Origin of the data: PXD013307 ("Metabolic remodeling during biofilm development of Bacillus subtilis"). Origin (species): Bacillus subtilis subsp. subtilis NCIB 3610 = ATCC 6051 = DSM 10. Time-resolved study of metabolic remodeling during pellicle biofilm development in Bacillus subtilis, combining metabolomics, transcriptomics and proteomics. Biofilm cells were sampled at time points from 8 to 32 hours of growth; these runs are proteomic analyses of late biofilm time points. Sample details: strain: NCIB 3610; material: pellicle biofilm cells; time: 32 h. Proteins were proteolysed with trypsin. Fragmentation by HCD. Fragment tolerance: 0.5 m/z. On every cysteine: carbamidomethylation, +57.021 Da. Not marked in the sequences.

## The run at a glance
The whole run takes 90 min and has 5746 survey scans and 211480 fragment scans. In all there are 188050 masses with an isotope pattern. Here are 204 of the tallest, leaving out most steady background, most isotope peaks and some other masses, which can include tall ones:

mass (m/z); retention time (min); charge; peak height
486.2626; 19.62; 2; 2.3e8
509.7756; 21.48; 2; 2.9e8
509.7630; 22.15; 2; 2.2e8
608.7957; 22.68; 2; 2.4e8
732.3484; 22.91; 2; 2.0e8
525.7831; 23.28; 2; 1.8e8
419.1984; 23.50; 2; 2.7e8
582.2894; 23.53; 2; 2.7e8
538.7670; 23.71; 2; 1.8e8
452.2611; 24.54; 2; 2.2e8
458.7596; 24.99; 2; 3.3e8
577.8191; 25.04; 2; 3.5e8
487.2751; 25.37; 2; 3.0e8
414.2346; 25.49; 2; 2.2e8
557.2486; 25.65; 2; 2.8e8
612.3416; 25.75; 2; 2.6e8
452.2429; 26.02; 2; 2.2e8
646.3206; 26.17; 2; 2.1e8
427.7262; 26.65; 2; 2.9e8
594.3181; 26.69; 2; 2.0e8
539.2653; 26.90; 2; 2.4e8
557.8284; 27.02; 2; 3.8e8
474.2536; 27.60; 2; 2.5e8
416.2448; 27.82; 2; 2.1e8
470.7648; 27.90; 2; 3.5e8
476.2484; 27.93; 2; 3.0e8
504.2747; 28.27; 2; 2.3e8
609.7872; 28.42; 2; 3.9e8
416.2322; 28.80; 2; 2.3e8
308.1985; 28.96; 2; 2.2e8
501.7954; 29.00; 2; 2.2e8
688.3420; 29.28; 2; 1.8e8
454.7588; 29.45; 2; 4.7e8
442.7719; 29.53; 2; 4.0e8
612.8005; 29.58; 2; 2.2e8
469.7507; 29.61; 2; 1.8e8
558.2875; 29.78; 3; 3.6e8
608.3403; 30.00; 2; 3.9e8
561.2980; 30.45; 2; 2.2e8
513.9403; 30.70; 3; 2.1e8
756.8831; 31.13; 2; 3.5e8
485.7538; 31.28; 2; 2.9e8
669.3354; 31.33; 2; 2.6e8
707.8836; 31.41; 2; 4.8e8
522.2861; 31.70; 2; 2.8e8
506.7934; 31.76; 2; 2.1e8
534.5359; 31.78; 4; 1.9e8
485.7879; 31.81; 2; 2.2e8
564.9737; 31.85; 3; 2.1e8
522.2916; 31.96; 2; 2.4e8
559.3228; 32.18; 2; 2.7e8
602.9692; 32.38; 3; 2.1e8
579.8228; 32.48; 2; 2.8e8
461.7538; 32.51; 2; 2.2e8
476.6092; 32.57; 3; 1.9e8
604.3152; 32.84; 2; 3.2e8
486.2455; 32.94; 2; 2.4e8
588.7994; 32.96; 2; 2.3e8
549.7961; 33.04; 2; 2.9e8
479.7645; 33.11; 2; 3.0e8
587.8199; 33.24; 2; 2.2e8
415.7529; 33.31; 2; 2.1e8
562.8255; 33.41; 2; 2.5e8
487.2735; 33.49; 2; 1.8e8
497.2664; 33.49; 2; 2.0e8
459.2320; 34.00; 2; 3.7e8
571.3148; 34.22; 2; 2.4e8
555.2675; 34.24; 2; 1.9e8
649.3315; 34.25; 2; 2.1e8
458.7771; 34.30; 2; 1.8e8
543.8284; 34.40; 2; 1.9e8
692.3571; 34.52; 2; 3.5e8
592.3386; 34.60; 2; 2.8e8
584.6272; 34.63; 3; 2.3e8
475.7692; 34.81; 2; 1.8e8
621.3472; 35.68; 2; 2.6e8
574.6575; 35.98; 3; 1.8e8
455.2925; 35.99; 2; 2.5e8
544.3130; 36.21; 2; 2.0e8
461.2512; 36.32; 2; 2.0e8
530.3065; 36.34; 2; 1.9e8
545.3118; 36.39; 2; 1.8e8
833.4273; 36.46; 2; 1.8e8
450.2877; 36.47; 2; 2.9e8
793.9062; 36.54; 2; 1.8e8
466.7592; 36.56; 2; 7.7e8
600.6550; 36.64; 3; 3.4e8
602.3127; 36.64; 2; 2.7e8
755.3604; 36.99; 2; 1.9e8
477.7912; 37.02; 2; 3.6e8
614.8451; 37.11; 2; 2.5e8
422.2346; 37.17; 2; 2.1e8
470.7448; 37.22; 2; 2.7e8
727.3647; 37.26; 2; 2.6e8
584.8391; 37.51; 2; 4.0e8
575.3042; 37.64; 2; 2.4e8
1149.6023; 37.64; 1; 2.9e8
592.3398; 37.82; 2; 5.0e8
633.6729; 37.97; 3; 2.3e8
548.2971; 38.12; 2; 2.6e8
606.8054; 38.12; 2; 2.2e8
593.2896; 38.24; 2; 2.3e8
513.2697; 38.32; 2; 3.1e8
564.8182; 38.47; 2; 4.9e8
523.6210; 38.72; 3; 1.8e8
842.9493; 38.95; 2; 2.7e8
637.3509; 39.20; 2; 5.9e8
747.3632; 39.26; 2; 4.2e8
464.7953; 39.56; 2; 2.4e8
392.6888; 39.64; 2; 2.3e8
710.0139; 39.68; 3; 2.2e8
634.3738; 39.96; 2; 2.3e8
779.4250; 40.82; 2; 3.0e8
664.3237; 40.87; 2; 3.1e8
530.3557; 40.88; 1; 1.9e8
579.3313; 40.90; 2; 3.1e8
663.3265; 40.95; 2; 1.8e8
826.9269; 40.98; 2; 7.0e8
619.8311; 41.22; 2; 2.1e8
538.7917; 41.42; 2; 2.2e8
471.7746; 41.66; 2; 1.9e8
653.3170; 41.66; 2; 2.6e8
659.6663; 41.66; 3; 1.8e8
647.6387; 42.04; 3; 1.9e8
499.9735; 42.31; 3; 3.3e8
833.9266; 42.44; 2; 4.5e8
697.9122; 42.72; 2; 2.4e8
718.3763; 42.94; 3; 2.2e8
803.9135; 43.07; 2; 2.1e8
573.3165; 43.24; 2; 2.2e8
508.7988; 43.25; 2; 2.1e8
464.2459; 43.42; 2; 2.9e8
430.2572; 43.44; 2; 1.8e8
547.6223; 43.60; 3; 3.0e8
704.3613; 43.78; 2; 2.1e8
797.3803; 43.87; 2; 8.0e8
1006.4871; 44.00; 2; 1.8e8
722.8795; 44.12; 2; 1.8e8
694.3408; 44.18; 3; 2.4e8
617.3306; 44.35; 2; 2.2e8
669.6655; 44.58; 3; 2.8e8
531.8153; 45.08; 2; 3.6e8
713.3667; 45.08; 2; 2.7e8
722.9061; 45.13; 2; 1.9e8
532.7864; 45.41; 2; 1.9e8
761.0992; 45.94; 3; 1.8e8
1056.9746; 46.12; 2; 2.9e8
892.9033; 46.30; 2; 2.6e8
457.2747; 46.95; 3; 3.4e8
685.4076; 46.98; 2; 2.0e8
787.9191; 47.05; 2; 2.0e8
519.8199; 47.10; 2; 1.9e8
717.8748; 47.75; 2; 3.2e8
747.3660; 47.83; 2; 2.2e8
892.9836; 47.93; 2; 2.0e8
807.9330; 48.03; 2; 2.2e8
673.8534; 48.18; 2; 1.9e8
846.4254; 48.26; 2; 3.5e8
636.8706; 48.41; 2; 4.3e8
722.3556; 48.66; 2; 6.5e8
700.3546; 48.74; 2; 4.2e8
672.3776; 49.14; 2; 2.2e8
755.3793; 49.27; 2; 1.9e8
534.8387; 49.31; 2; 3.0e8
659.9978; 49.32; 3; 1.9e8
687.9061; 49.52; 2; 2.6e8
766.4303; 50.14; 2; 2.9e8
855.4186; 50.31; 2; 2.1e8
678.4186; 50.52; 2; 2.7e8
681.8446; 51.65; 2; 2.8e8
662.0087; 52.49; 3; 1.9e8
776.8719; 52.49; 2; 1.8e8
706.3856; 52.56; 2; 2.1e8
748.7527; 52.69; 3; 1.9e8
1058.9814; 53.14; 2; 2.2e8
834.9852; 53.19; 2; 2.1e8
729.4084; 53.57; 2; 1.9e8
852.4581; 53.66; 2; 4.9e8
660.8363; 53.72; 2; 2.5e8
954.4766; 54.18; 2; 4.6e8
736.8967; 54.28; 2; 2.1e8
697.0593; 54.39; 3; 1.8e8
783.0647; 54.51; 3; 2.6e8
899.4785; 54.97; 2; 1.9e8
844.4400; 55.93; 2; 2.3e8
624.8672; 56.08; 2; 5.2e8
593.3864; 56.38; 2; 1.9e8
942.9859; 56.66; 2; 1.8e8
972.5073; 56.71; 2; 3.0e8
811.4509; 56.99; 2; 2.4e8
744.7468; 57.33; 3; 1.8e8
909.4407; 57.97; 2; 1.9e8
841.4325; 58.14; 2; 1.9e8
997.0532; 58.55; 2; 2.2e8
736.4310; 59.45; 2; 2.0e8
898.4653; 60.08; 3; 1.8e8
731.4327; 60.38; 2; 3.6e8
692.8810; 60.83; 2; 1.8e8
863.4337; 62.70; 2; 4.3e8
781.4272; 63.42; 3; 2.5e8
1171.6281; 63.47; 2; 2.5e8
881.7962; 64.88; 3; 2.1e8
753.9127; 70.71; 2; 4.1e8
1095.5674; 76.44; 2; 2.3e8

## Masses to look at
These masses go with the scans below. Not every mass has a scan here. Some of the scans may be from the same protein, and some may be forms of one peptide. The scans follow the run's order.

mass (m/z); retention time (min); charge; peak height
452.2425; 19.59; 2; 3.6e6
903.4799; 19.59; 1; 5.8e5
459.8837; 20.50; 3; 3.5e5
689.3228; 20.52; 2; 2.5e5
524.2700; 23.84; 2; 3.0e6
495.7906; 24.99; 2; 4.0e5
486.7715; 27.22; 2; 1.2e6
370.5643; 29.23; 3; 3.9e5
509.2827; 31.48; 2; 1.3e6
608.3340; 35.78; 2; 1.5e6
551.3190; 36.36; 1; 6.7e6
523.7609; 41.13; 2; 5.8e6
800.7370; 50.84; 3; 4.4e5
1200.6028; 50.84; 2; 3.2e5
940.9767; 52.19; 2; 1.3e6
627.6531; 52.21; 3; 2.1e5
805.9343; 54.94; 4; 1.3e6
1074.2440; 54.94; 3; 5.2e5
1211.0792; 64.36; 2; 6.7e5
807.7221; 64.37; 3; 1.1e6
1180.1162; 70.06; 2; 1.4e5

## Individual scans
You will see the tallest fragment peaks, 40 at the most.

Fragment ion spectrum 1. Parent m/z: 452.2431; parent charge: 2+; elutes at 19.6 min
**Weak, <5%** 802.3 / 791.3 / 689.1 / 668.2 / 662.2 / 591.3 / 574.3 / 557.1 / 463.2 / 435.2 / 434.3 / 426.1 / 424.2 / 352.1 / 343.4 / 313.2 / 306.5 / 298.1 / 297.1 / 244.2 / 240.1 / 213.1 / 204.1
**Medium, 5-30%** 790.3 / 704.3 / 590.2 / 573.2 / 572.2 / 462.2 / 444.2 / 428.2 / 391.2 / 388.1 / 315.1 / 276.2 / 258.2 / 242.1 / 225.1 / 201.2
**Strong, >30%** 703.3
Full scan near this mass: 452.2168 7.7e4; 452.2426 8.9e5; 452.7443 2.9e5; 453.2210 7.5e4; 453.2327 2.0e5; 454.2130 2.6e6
Likeliest peptide: TVLQADEK
Reliability: 0.99
Next best: nothing close
Protein: Uncharacterized HTH-type transcriptional regulator YfiR (yfiR, O31560)
Fragment annotation: 276.2 y2, 391.2 y3, 462.2 y4, 590.2 y5, 703.3 y6, 802.3 y7, 201.2 b2, 258.2 y2-H2O, 444.2 y4-H2O, 572.2 y5-H2O, 573.2 y5-NH3, 424.2 b4-H2O, 463.2 y4 iso1, 574.3 y5-NH3 iso1, 591.3 y5 iso1, 704.3 y6 iso1

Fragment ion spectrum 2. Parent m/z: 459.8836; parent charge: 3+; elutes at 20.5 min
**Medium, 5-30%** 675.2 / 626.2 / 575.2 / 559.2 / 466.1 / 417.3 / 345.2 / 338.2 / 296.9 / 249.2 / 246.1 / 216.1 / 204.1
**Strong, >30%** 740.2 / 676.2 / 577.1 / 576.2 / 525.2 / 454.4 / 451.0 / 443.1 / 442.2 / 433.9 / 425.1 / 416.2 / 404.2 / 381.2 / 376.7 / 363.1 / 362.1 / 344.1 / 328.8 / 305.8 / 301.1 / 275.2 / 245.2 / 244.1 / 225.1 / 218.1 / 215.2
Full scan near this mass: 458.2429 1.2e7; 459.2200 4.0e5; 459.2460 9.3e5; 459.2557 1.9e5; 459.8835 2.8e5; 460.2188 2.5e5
Likeliest peptide: SHHYLNNMYAK
Reliability: 0.99
Next best: nothing close
Protein: Aminodeoxychorismate lyase (pabC, P28821)
Fragment annotation: 218.1 y2, 381.2 y3, 626.2 y5, 740.2 y6, 577.1 y9²⁺, 225.1 b2, 362.1 b3, 525.2 b4, 376.7 b6²⁺, 433.9 b7²⁺, 344.1 b3-H2O, 363.1 b3 iso1

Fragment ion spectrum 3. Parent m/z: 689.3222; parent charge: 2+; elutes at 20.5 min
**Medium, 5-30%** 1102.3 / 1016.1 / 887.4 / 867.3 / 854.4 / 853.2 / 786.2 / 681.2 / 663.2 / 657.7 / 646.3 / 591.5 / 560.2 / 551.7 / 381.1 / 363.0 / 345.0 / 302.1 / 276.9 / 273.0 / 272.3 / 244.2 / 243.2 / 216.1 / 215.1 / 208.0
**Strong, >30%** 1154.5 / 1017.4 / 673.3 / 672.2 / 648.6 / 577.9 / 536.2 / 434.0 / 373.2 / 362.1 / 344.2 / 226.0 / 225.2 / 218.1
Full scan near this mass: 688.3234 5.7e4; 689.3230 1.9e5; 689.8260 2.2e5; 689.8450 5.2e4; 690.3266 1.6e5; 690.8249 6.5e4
The same neutral mass as scan 2, in a different charge state and at about the same time. Recurring here: scan 2's b2, b3, y2 and y3.
Likeliest peptide: SHHYLNNMYAK
Reliability: 0.99
Next best: nothing close
Protein: Aminodeoxychorismate lyase (pabC, P28821)
Fragment annotation: 218.1 y2, 381.1 y3, 853.2 y7, 225.2 b2, 362.1 b3, 344.2 b3-H2O

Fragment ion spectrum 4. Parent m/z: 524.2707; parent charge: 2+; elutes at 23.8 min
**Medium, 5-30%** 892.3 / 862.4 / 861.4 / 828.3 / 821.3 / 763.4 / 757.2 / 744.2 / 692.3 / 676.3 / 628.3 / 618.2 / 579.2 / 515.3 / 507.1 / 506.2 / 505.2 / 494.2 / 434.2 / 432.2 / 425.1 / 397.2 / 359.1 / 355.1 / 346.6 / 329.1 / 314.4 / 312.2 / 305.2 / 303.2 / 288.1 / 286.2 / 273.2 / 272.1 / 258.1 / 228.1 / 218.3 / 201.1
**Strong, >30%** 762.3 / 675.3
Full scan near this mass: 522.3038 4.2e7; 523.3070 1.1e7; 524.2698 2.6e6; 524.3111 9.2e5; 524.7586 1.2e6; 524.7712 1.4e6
Likeliest peptide: ADVSGLAESAK
Reliability: 0.99
Next best: nothing close
Protein: Uncharacterized HTH-type transcriptional regulator YfiR (yfiR, O31560)
Fragment annotation: 218.3 y2, 305.2 y3, 434.2 y4, 505.2 y5, 618.2 y6, 675.3 y7, 762.3 y8, 861.4 y9, 286.2 b3, 201.1 y2-NH3, 288.1 y3-NH3, 329.1 y7-H2O²⁺, 744.2 y8-H2O, 355.1 b4-H2O, 258.1 a3, 515.3 parent-H2O²⁺, 676.3 y7 iso1, 763.4 y8 iso1, 862.4 y9 iso1

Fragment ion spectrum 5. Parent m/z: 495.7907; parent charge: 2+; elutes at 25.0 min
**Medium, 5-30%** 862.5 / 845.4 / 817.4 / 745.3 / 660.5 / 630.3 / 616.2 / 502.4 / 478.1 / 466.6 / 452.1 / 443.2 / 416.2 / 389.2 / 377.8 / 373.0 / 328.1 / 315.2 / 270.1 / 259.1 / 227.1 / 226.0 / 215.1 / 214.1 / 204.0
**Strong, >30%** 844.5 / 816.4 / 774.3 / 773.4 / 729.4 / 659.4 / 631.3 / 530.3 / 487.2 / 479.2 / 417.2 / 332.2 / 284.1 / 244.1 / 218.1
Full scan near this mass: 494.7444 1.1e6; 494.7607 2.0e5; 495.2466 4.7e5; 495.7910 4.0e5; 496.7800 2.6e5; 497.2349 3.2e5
Likeliest peptide: RFIIENAK
Reliability: 0.99
Next best: nothing close
Protein: Aminodeoxychorismate lyase (pabC, P28821)
Fragment annotation: 218.1 y2, 332.2 y3, 417.2 b3, 530.3 b4, 659.4 b5, 773.4 b6, 844.5 b7, 315.2 y3-NH3, 443.2 y4-H2O, 389.2 a3, 502.4 a4, 487.2 parent-H2O²⁺, 660.5 b5 iso1, 774.3 b6 iso1, 845.4 b7 iso1

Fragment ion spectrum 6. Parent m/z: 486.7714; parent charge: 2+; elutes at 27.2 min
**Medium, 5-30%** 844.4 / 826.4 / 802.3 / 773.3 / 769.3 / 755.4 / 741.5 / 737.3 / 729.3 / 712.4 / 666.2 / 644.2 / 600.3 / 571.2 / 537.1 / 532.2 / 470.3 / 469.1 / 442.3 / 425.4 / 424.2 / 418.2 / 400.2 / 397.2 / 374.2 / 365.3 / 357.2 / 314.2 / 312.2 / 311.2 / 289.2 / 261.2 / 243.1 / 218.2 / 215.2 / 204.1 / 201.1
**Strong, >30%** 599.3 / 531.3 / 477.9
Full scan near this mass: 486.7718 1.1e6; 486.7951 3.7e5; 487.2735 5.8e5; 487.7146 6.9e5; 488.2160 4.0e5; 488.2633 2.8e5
Likeliest peptide: QAEILEAAK
Reliability: 0.99
Next best: nothing close
Protein: Uncharacterized HTH-type transcriptional regulator YfiR (yfiR, O31560)
Fragment annotation: 218.2 y2, 289.2 y3, 418.2 y4, 531.3 y5, 644.2 y6, 773.3 y7, 844.4 y8, 442.3 b4, 826.4 b8, 201.1 y2-NH3, 400.2 y4-H2O, 312.2 b3-NH3, 424.2 b4-H2O, 537.1 b5-H2O, 737.3 b7-H2O, 477.9 parent-H2O²⁺, 532.2 y5 iso1

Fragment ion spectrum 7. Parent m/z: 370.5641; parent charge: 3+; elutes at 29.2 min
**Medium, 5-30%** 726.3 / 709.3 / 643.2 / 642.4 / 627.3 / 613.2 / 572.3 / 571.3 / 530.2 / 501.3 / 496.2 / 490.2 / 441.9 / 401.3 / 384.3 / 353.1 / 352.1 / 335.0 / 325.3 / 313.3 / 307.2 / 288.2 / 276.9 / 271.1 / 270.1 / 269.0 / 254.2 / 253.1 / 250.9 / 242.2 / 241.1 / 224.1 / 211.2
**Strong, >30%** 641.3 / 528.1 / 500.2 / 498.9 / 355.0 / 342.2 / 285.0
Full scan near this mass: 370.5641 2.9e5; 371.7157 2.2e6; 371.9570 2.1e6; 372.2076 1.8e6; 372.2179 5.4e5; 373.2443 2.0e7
Likeliest peptide: INRPVELIR
Reliability: 0.95
Next best: nothing close
Protein: Stage III sporulation protein AA (spoIIIAA, Q01367)
Fragment annotation: 288.2 y2, 401.3 y3, 530.2 y4, 726.3 y6, 441.9 y7²⁺, 498.9 y8²⁺, 241.1 b4²⁺, 709.3 b6, 355.0 b6²⁺, 271.1 y2-NH3

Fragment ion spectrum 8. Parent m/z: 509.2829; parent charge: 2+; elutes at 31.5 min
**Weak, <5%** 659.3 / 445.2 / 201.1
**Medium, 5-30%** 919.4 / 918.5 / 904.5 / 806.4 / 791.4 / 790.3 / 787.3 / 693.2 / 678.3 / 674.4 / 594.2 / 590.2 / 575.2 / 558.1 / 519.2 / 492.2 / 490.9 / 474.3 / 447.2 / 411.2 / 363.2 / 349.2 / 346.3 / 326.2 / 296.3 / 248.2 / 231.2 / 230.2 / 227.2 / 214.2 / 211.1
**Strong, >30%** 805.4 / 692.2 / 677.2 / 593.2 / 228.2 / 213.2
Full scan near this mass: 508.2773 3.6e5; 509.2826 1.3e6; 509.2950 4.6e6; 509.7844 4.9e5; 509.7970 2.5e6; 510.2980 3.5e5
Likeliest peptide: LNISAGISDK
Reliability: 0.99
Next best: nothing close
Protein: Aminodeoxychorismate lyase (pabC, P28821)
Fragment annotation: 349.2 y3, 519.2 y5, 590.2 y6, 677.2 y7, 790.3 y8, 904.5 y9, 228.2 b2, 445.2 y4-NH3, 659.3 y7-H2O, 211.1 b2-NH3, 411.2 b4-NH3, 678.3 y7 iso1, 791.4 y8 iso1

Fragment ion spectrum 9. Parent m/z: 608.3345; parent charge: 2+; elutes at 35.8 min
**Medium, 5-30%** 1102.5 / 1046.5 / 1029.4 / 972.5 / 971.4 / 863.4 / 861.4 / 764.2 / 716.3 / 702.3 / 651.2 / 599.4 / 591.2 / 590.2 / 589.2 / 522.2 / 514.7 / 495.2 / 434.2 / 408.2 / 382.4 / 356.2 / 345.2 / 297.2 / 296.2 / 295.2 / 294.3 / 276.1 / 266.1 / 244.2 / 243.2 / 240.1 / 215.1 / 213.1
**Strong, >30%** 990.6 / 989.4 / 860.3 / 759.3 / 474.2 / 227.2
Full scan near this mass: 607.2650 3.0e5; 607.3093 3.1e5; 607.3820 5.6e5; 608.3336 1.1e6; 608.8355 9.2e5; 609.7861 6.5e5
Likeliest peptide: IIETGLDEGLR
Reliability: 0.99
Next best: nothing close
Protein: Uncharacterized HTH-type transcriptional regulator YfiR (yfiR, O31560)
Fragment annotation: 345.2 y3, 474.2 y4, 589.2 y5, 702.3 y6, 759.3 y7, 860.3 y8, 989.4 y9, 495.2 y9²⁺, 1102.5 y10, 227.2 b2, 356.2 b3, 971.4 y9-H2O, 861.4 y8 iso1, 972.5 y9-H2O iso1, 990.6 y9 iso1

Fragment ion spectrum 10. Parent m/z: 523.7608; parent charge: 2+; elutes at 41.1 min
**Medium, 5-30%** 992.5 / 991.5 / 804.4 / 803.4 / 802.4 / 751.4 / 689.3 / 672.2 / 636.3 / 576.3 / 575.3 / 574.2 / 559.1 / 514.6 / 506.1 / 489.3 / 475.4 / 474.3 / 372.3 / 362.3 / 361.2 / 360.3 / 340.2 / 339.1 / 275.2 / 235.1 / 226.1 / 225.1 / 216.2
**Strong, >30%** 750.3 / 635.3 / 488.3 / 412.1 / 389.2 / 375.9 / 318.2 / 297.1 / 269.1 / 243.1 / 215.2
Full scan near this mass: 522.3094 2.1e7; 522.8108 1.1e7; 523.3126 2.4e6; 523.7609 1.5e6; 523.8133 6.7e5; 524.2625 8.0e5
Likeliest peptide: ENKTTDPNK
Reliability: 0.90
Next best: nothing close
Protein: Phage tail protein (J5227_21635, A0A8I2B7F2)
Fragment annotation: 803.4 y7, 372.3 b3, 689.3 b6, 243.1 y2-H2O, 340.2 y3-H2O, 226.1 b2-H2O, 672.2 b6-NH3, 574.2 y5 or b5, 514.6 parent-H2O²⁺

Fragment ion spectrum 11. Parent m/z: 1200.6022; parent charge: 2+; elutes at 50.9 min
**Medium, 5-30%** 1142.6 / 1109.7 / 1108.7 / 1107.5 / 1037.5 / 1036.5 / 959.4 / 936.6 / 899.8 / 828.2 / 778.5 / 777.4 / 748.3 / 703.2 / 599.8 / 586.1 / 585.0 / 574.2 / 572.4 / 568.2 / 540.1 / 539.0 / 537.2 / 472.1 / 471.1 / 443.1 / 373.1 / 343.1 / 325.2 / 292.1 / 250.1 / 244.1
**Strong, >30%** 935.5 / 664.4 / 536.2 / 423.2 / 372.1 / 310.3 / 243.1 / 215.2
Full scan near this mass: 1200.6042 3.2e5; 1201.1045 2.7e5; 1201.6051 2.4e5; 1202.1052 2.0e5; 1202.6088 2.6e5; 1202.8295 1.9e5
Likeliest peptide: IEEVNYGSQSGEATSALQLLYK
Reliability: 0.99
Next best: nothing close
Protein: Aminodeoxychorismate lyase (pabC, P28821)
Fragment annotation: 310.3 y2, 423.2 y3, 536.2 y4, 664.4 y5, 935.5 y8, 1036.5 y9, 243.1 b2, 372.1 b3, 471.1 b4, 748.3 b6, 1107.5 b10, 292.1 y2-H2O, 568.2 b5-NH3, 215.2 a2, 777.4 y6 or a7, 373.1 b3 iso1, 936.6 y8 iso1, 1037.5 y9 iso1

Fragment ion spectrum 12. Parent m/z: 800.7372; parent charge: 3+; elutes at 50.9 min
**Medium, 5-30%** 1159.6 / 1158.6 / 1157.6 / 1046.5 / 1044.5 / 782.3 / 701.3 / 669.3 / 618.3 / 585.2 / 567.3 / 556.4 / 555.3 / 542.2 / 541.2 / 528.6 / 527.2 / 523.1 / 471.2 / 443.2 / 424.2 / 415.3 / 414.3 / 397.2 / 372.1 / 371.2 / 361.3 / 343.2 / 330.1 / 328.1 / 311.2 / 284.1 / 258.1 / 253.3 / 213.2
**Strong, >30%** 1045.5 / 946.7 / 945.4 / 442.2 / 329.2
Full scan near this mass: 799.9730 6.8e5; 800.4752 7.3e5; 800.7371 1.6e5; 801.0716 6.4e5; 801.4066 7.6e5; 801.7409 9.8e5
Likeliest peptide: IEEVNYGSQSGEATSALQLLYK
Reliability: 0.60
Next best: none of these 0.40
Protein: Aminodeoxychorismate lyase (pabC, P28821), if the peptide is right
Fragment annotation: 471.2 b4, 585.2 b5, 567.3 b5-H2O

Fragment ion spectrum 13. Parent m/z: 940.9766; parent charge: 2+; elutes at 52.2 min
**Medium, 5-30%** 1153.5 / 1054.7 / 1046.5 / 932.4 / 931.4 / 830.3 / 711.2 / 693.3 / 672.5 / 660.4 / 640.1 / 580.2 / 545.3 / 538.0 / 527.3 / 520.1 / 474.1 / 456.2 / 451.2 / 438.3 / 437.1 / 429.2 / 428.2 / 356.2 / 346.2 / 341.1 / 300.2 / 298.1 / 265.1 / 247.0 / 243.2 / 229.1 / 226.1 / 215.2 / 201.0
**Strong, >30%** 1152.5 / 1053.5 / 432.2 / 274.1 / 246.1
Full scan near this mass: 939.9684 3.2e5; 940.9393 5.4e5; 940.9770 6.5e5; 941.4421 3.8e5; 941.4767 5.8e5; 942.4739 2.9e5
Likeliest peptide: CIYTPSLDTGILDGVTR
Reliability: 0.99
Next best: nothing close
Protein: Aminodeoxychorismate lyase (pabC, P28821)
Fragment annotation: 432.2 y4, 660.4 y6, 830.3 y8, 931.4 y9, 1046.5 y10, 580.2 y11²⁺, 672.5 y13²⁺, 274.1 b2, 437.1 b3, 538.0 b4, 520.1 b4-H2O, 246.1 a2, 932.4 y9 iso1

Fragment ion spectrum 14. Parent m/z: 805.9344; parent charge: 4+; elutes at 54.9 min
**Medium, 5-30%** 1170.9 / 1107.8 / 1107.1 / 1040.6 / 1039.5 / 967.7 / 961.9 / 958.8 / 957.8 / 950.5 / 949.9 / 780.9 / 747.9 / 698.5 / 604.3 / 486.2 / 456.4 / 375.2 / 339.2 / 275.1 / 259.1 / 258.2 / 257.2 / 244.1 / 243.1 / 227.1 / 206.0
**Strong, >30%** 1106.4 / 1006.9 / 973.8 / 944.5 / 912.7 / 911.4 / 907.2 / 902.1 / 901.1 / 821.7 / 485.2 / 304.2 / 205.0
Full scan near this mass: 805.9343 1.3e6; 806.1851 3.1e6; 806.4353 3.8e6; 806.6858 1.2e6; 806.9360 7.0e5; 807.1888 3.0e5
Likeliest peptide: GFVAQTYDKPTVLCFVNQLKPESLPLQK
Reliability: 0.99
Next best: nothing close
Protein: Aminodeoxychorismate lyase (pabC, P28821)
Fragment annotation: 275.1 y2, 485.2 y4, 243.1 y4²⁺, 911.4 y8, 456.4 y8²⁺, 1039.5 y9, 747.9 y13²⁺, 901.1 y15²⁺, 957.8 y16²⁺, 1006.9 y17²⁺, 1106.4 y19²⁺, 205.0 b2, 304.2 b3, 375.2 b4, 604.3 b6, 257.2 y2-H2O, 258.2 y2-NH3, 961.9 b17-H2O²⁺, 1040.6 y9 iso1

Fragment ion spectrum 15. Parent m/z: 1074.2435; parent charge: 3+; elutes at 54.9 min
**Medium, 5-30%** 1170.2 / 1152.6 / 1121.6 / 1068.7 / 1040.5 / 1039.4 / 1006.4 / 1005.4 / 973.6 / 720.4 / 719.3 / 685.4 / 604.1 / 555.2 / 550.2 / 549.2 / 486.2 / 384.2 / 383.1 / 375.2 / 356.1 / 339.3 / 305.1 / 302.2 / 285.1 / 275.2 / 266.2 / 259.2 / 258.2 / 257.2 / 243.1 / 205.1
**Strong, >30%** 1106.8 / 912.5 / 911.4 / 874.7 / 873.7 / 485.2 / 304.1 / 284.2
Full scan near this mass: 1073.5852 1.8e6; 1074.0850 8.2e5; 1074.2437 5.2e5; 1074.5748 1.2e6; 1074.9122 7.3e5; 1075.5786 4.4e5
The same neutral mass as scan 14, in a different charge state and at about the same time. The peaks in common include that scan's b2, b3, b4, y2, y4, y4²⁺, y8 and y9.
Likeliest peptide: GFVAQTYDKPTVLCFVNQLKPESLPLQK
Reliability: 0.90
Next best: nothing close
Protein: Aminodeoxychorismate lyase (pabC, P28821)
Fragment annotation: 275.2 y2, 485.2 y4, 243.1 y4²⁺, 685.4 y6, 911.4 y8, 1039.4 y9, 1152.6 y10, 1170.2 y20²⁺, 1006.4 y26³⁺, 205.1 b2, 304.1 b3, 375.2 b4, 257.2 y2-H2O, 486.2 y4 iso1, 912.5 y8 iso1, 1040.5 y9 iso1

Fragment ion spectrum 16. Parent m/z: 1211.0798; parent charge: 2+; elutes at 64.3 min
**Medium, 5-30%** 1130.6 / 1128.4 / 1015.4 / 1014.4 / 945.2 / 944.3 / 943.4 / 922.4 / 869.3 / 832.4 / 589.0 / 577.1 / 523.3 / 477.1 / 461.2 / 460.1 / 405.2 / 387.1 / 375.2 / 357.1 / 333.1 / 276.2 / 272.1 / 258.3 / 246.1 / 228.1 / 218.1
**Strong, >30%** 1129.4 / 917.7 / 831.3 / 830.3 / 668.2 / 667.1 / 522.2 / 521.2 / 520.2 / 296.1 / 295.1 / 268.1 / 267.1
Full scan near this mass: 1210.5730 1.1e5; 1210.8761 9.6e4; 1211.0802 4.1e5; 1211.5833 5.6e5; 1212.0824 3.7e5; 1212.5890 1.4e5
Likeliest peptide: FFLNMNDGIIQNALYFDEEK
Reliability: 0.99
Next best: nothing close
Protein: Uncharacterized HTH-type transcriptional regulator YfiR (yfiR, O31560)
Fragment annotation: 276.2 y2, 405.2 y3, 520.2 y4, 667.1 y5, 830.3 y6, 943.4 y7, 1014.4 y8, 1128.4 y9, 295.1 b2, 522.2 b4, 387.1 y3-H2O, 922.4 b8-NH3, 267.1 a2

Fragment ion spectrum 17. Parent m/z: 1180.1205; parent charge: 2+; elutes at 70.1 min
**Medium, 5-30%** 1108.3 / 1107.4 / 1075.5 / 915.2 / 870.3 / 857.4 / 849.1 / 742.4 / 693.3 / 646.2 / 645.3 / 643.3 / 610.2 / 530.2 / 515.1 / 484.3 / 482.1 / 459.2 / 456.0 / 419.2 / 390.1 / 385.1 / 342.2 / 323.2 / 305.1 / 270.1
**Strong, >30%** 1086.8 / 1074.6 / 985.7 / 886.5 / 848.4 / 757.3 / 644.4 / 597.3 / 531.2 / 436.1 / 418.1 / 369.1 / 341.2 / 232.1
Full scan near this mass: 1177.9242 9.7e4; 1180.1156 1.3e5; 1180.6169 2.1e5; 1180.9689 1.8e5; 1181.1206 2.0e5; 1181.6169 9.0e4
Likeliest peptide: unidentified

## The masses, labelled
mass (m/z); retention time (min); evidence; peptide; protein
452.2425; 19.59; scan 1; TVLQADEK; yfiR
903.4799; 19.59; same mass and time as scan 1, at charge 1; TVLQADEK; yfiR
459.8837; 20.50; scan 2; SHHYLNNMYAK; pabC
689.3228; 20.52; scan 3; SHHYLNNMYAK; pabC
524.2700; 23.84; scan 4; ADVSGLAESAK; yfiR
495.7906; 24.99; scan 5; RFIIENAK; pabC
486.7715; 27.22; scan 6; QAEILEAAK; yfiR
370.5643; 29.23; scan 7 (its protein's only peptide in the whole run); INRPVELIR; spoIIIAA (rests on one peptide)
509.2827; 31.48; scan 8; LNISAGISDK; pabC
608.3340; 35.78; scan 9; IIETGLDEGLR; yfiR
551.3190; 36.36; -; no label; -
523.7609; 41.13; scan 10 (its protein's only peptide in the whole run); ENKTTDPNK; Phage tail protein (A0A8I2B7F2) (rests on one peptide)
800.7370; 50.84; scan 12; IEEVNYGSQSGEATSALQLLYK (uncertain); pabC, if the peptide is right
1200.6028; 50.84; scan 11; IEEVNYGSQSGEATSALQLLYK; pabC
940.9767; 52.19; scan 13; CIYTPSLDTGILDGVTR; pabC
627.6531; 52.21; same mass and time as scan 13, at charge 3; CIYTPSLDTGILDGVTR; pabC
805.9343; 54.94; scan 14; GFVAQTYDKPTVLCFVNQLKPESLPLQK; pabC
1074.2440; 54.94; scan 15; GFVAQTYDKPTVLCFVNQLKPESLPLQK; pabC
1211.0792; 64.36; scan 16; FFLNMNDGIIQNALYFDEEK; yfiR
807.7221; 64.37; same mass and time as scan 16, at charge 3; FFLNMNDGIIQNALYFDEEK; yfiR
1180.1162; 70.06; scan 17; no label; -

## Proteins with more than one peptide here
- Scans 1, 4, 6, 9 and 16: 5 peptides of Uncharacterized HTH-type transcriptional regulator YfiR (yfiR, O31560). These scans cover residues 14-22, 63-73, 163-193 and 198-205 of its 205 residues.
- Scans 2, 3, 5, 8, 11, 13, 14 and 15: 6 peptides of Aminodeoxychorismate lyase (pabC, P28821). These scans cover residues 90-127, 147-157, 192-216 and 253-274 of its 293 residues. Scan 12 may belong here too.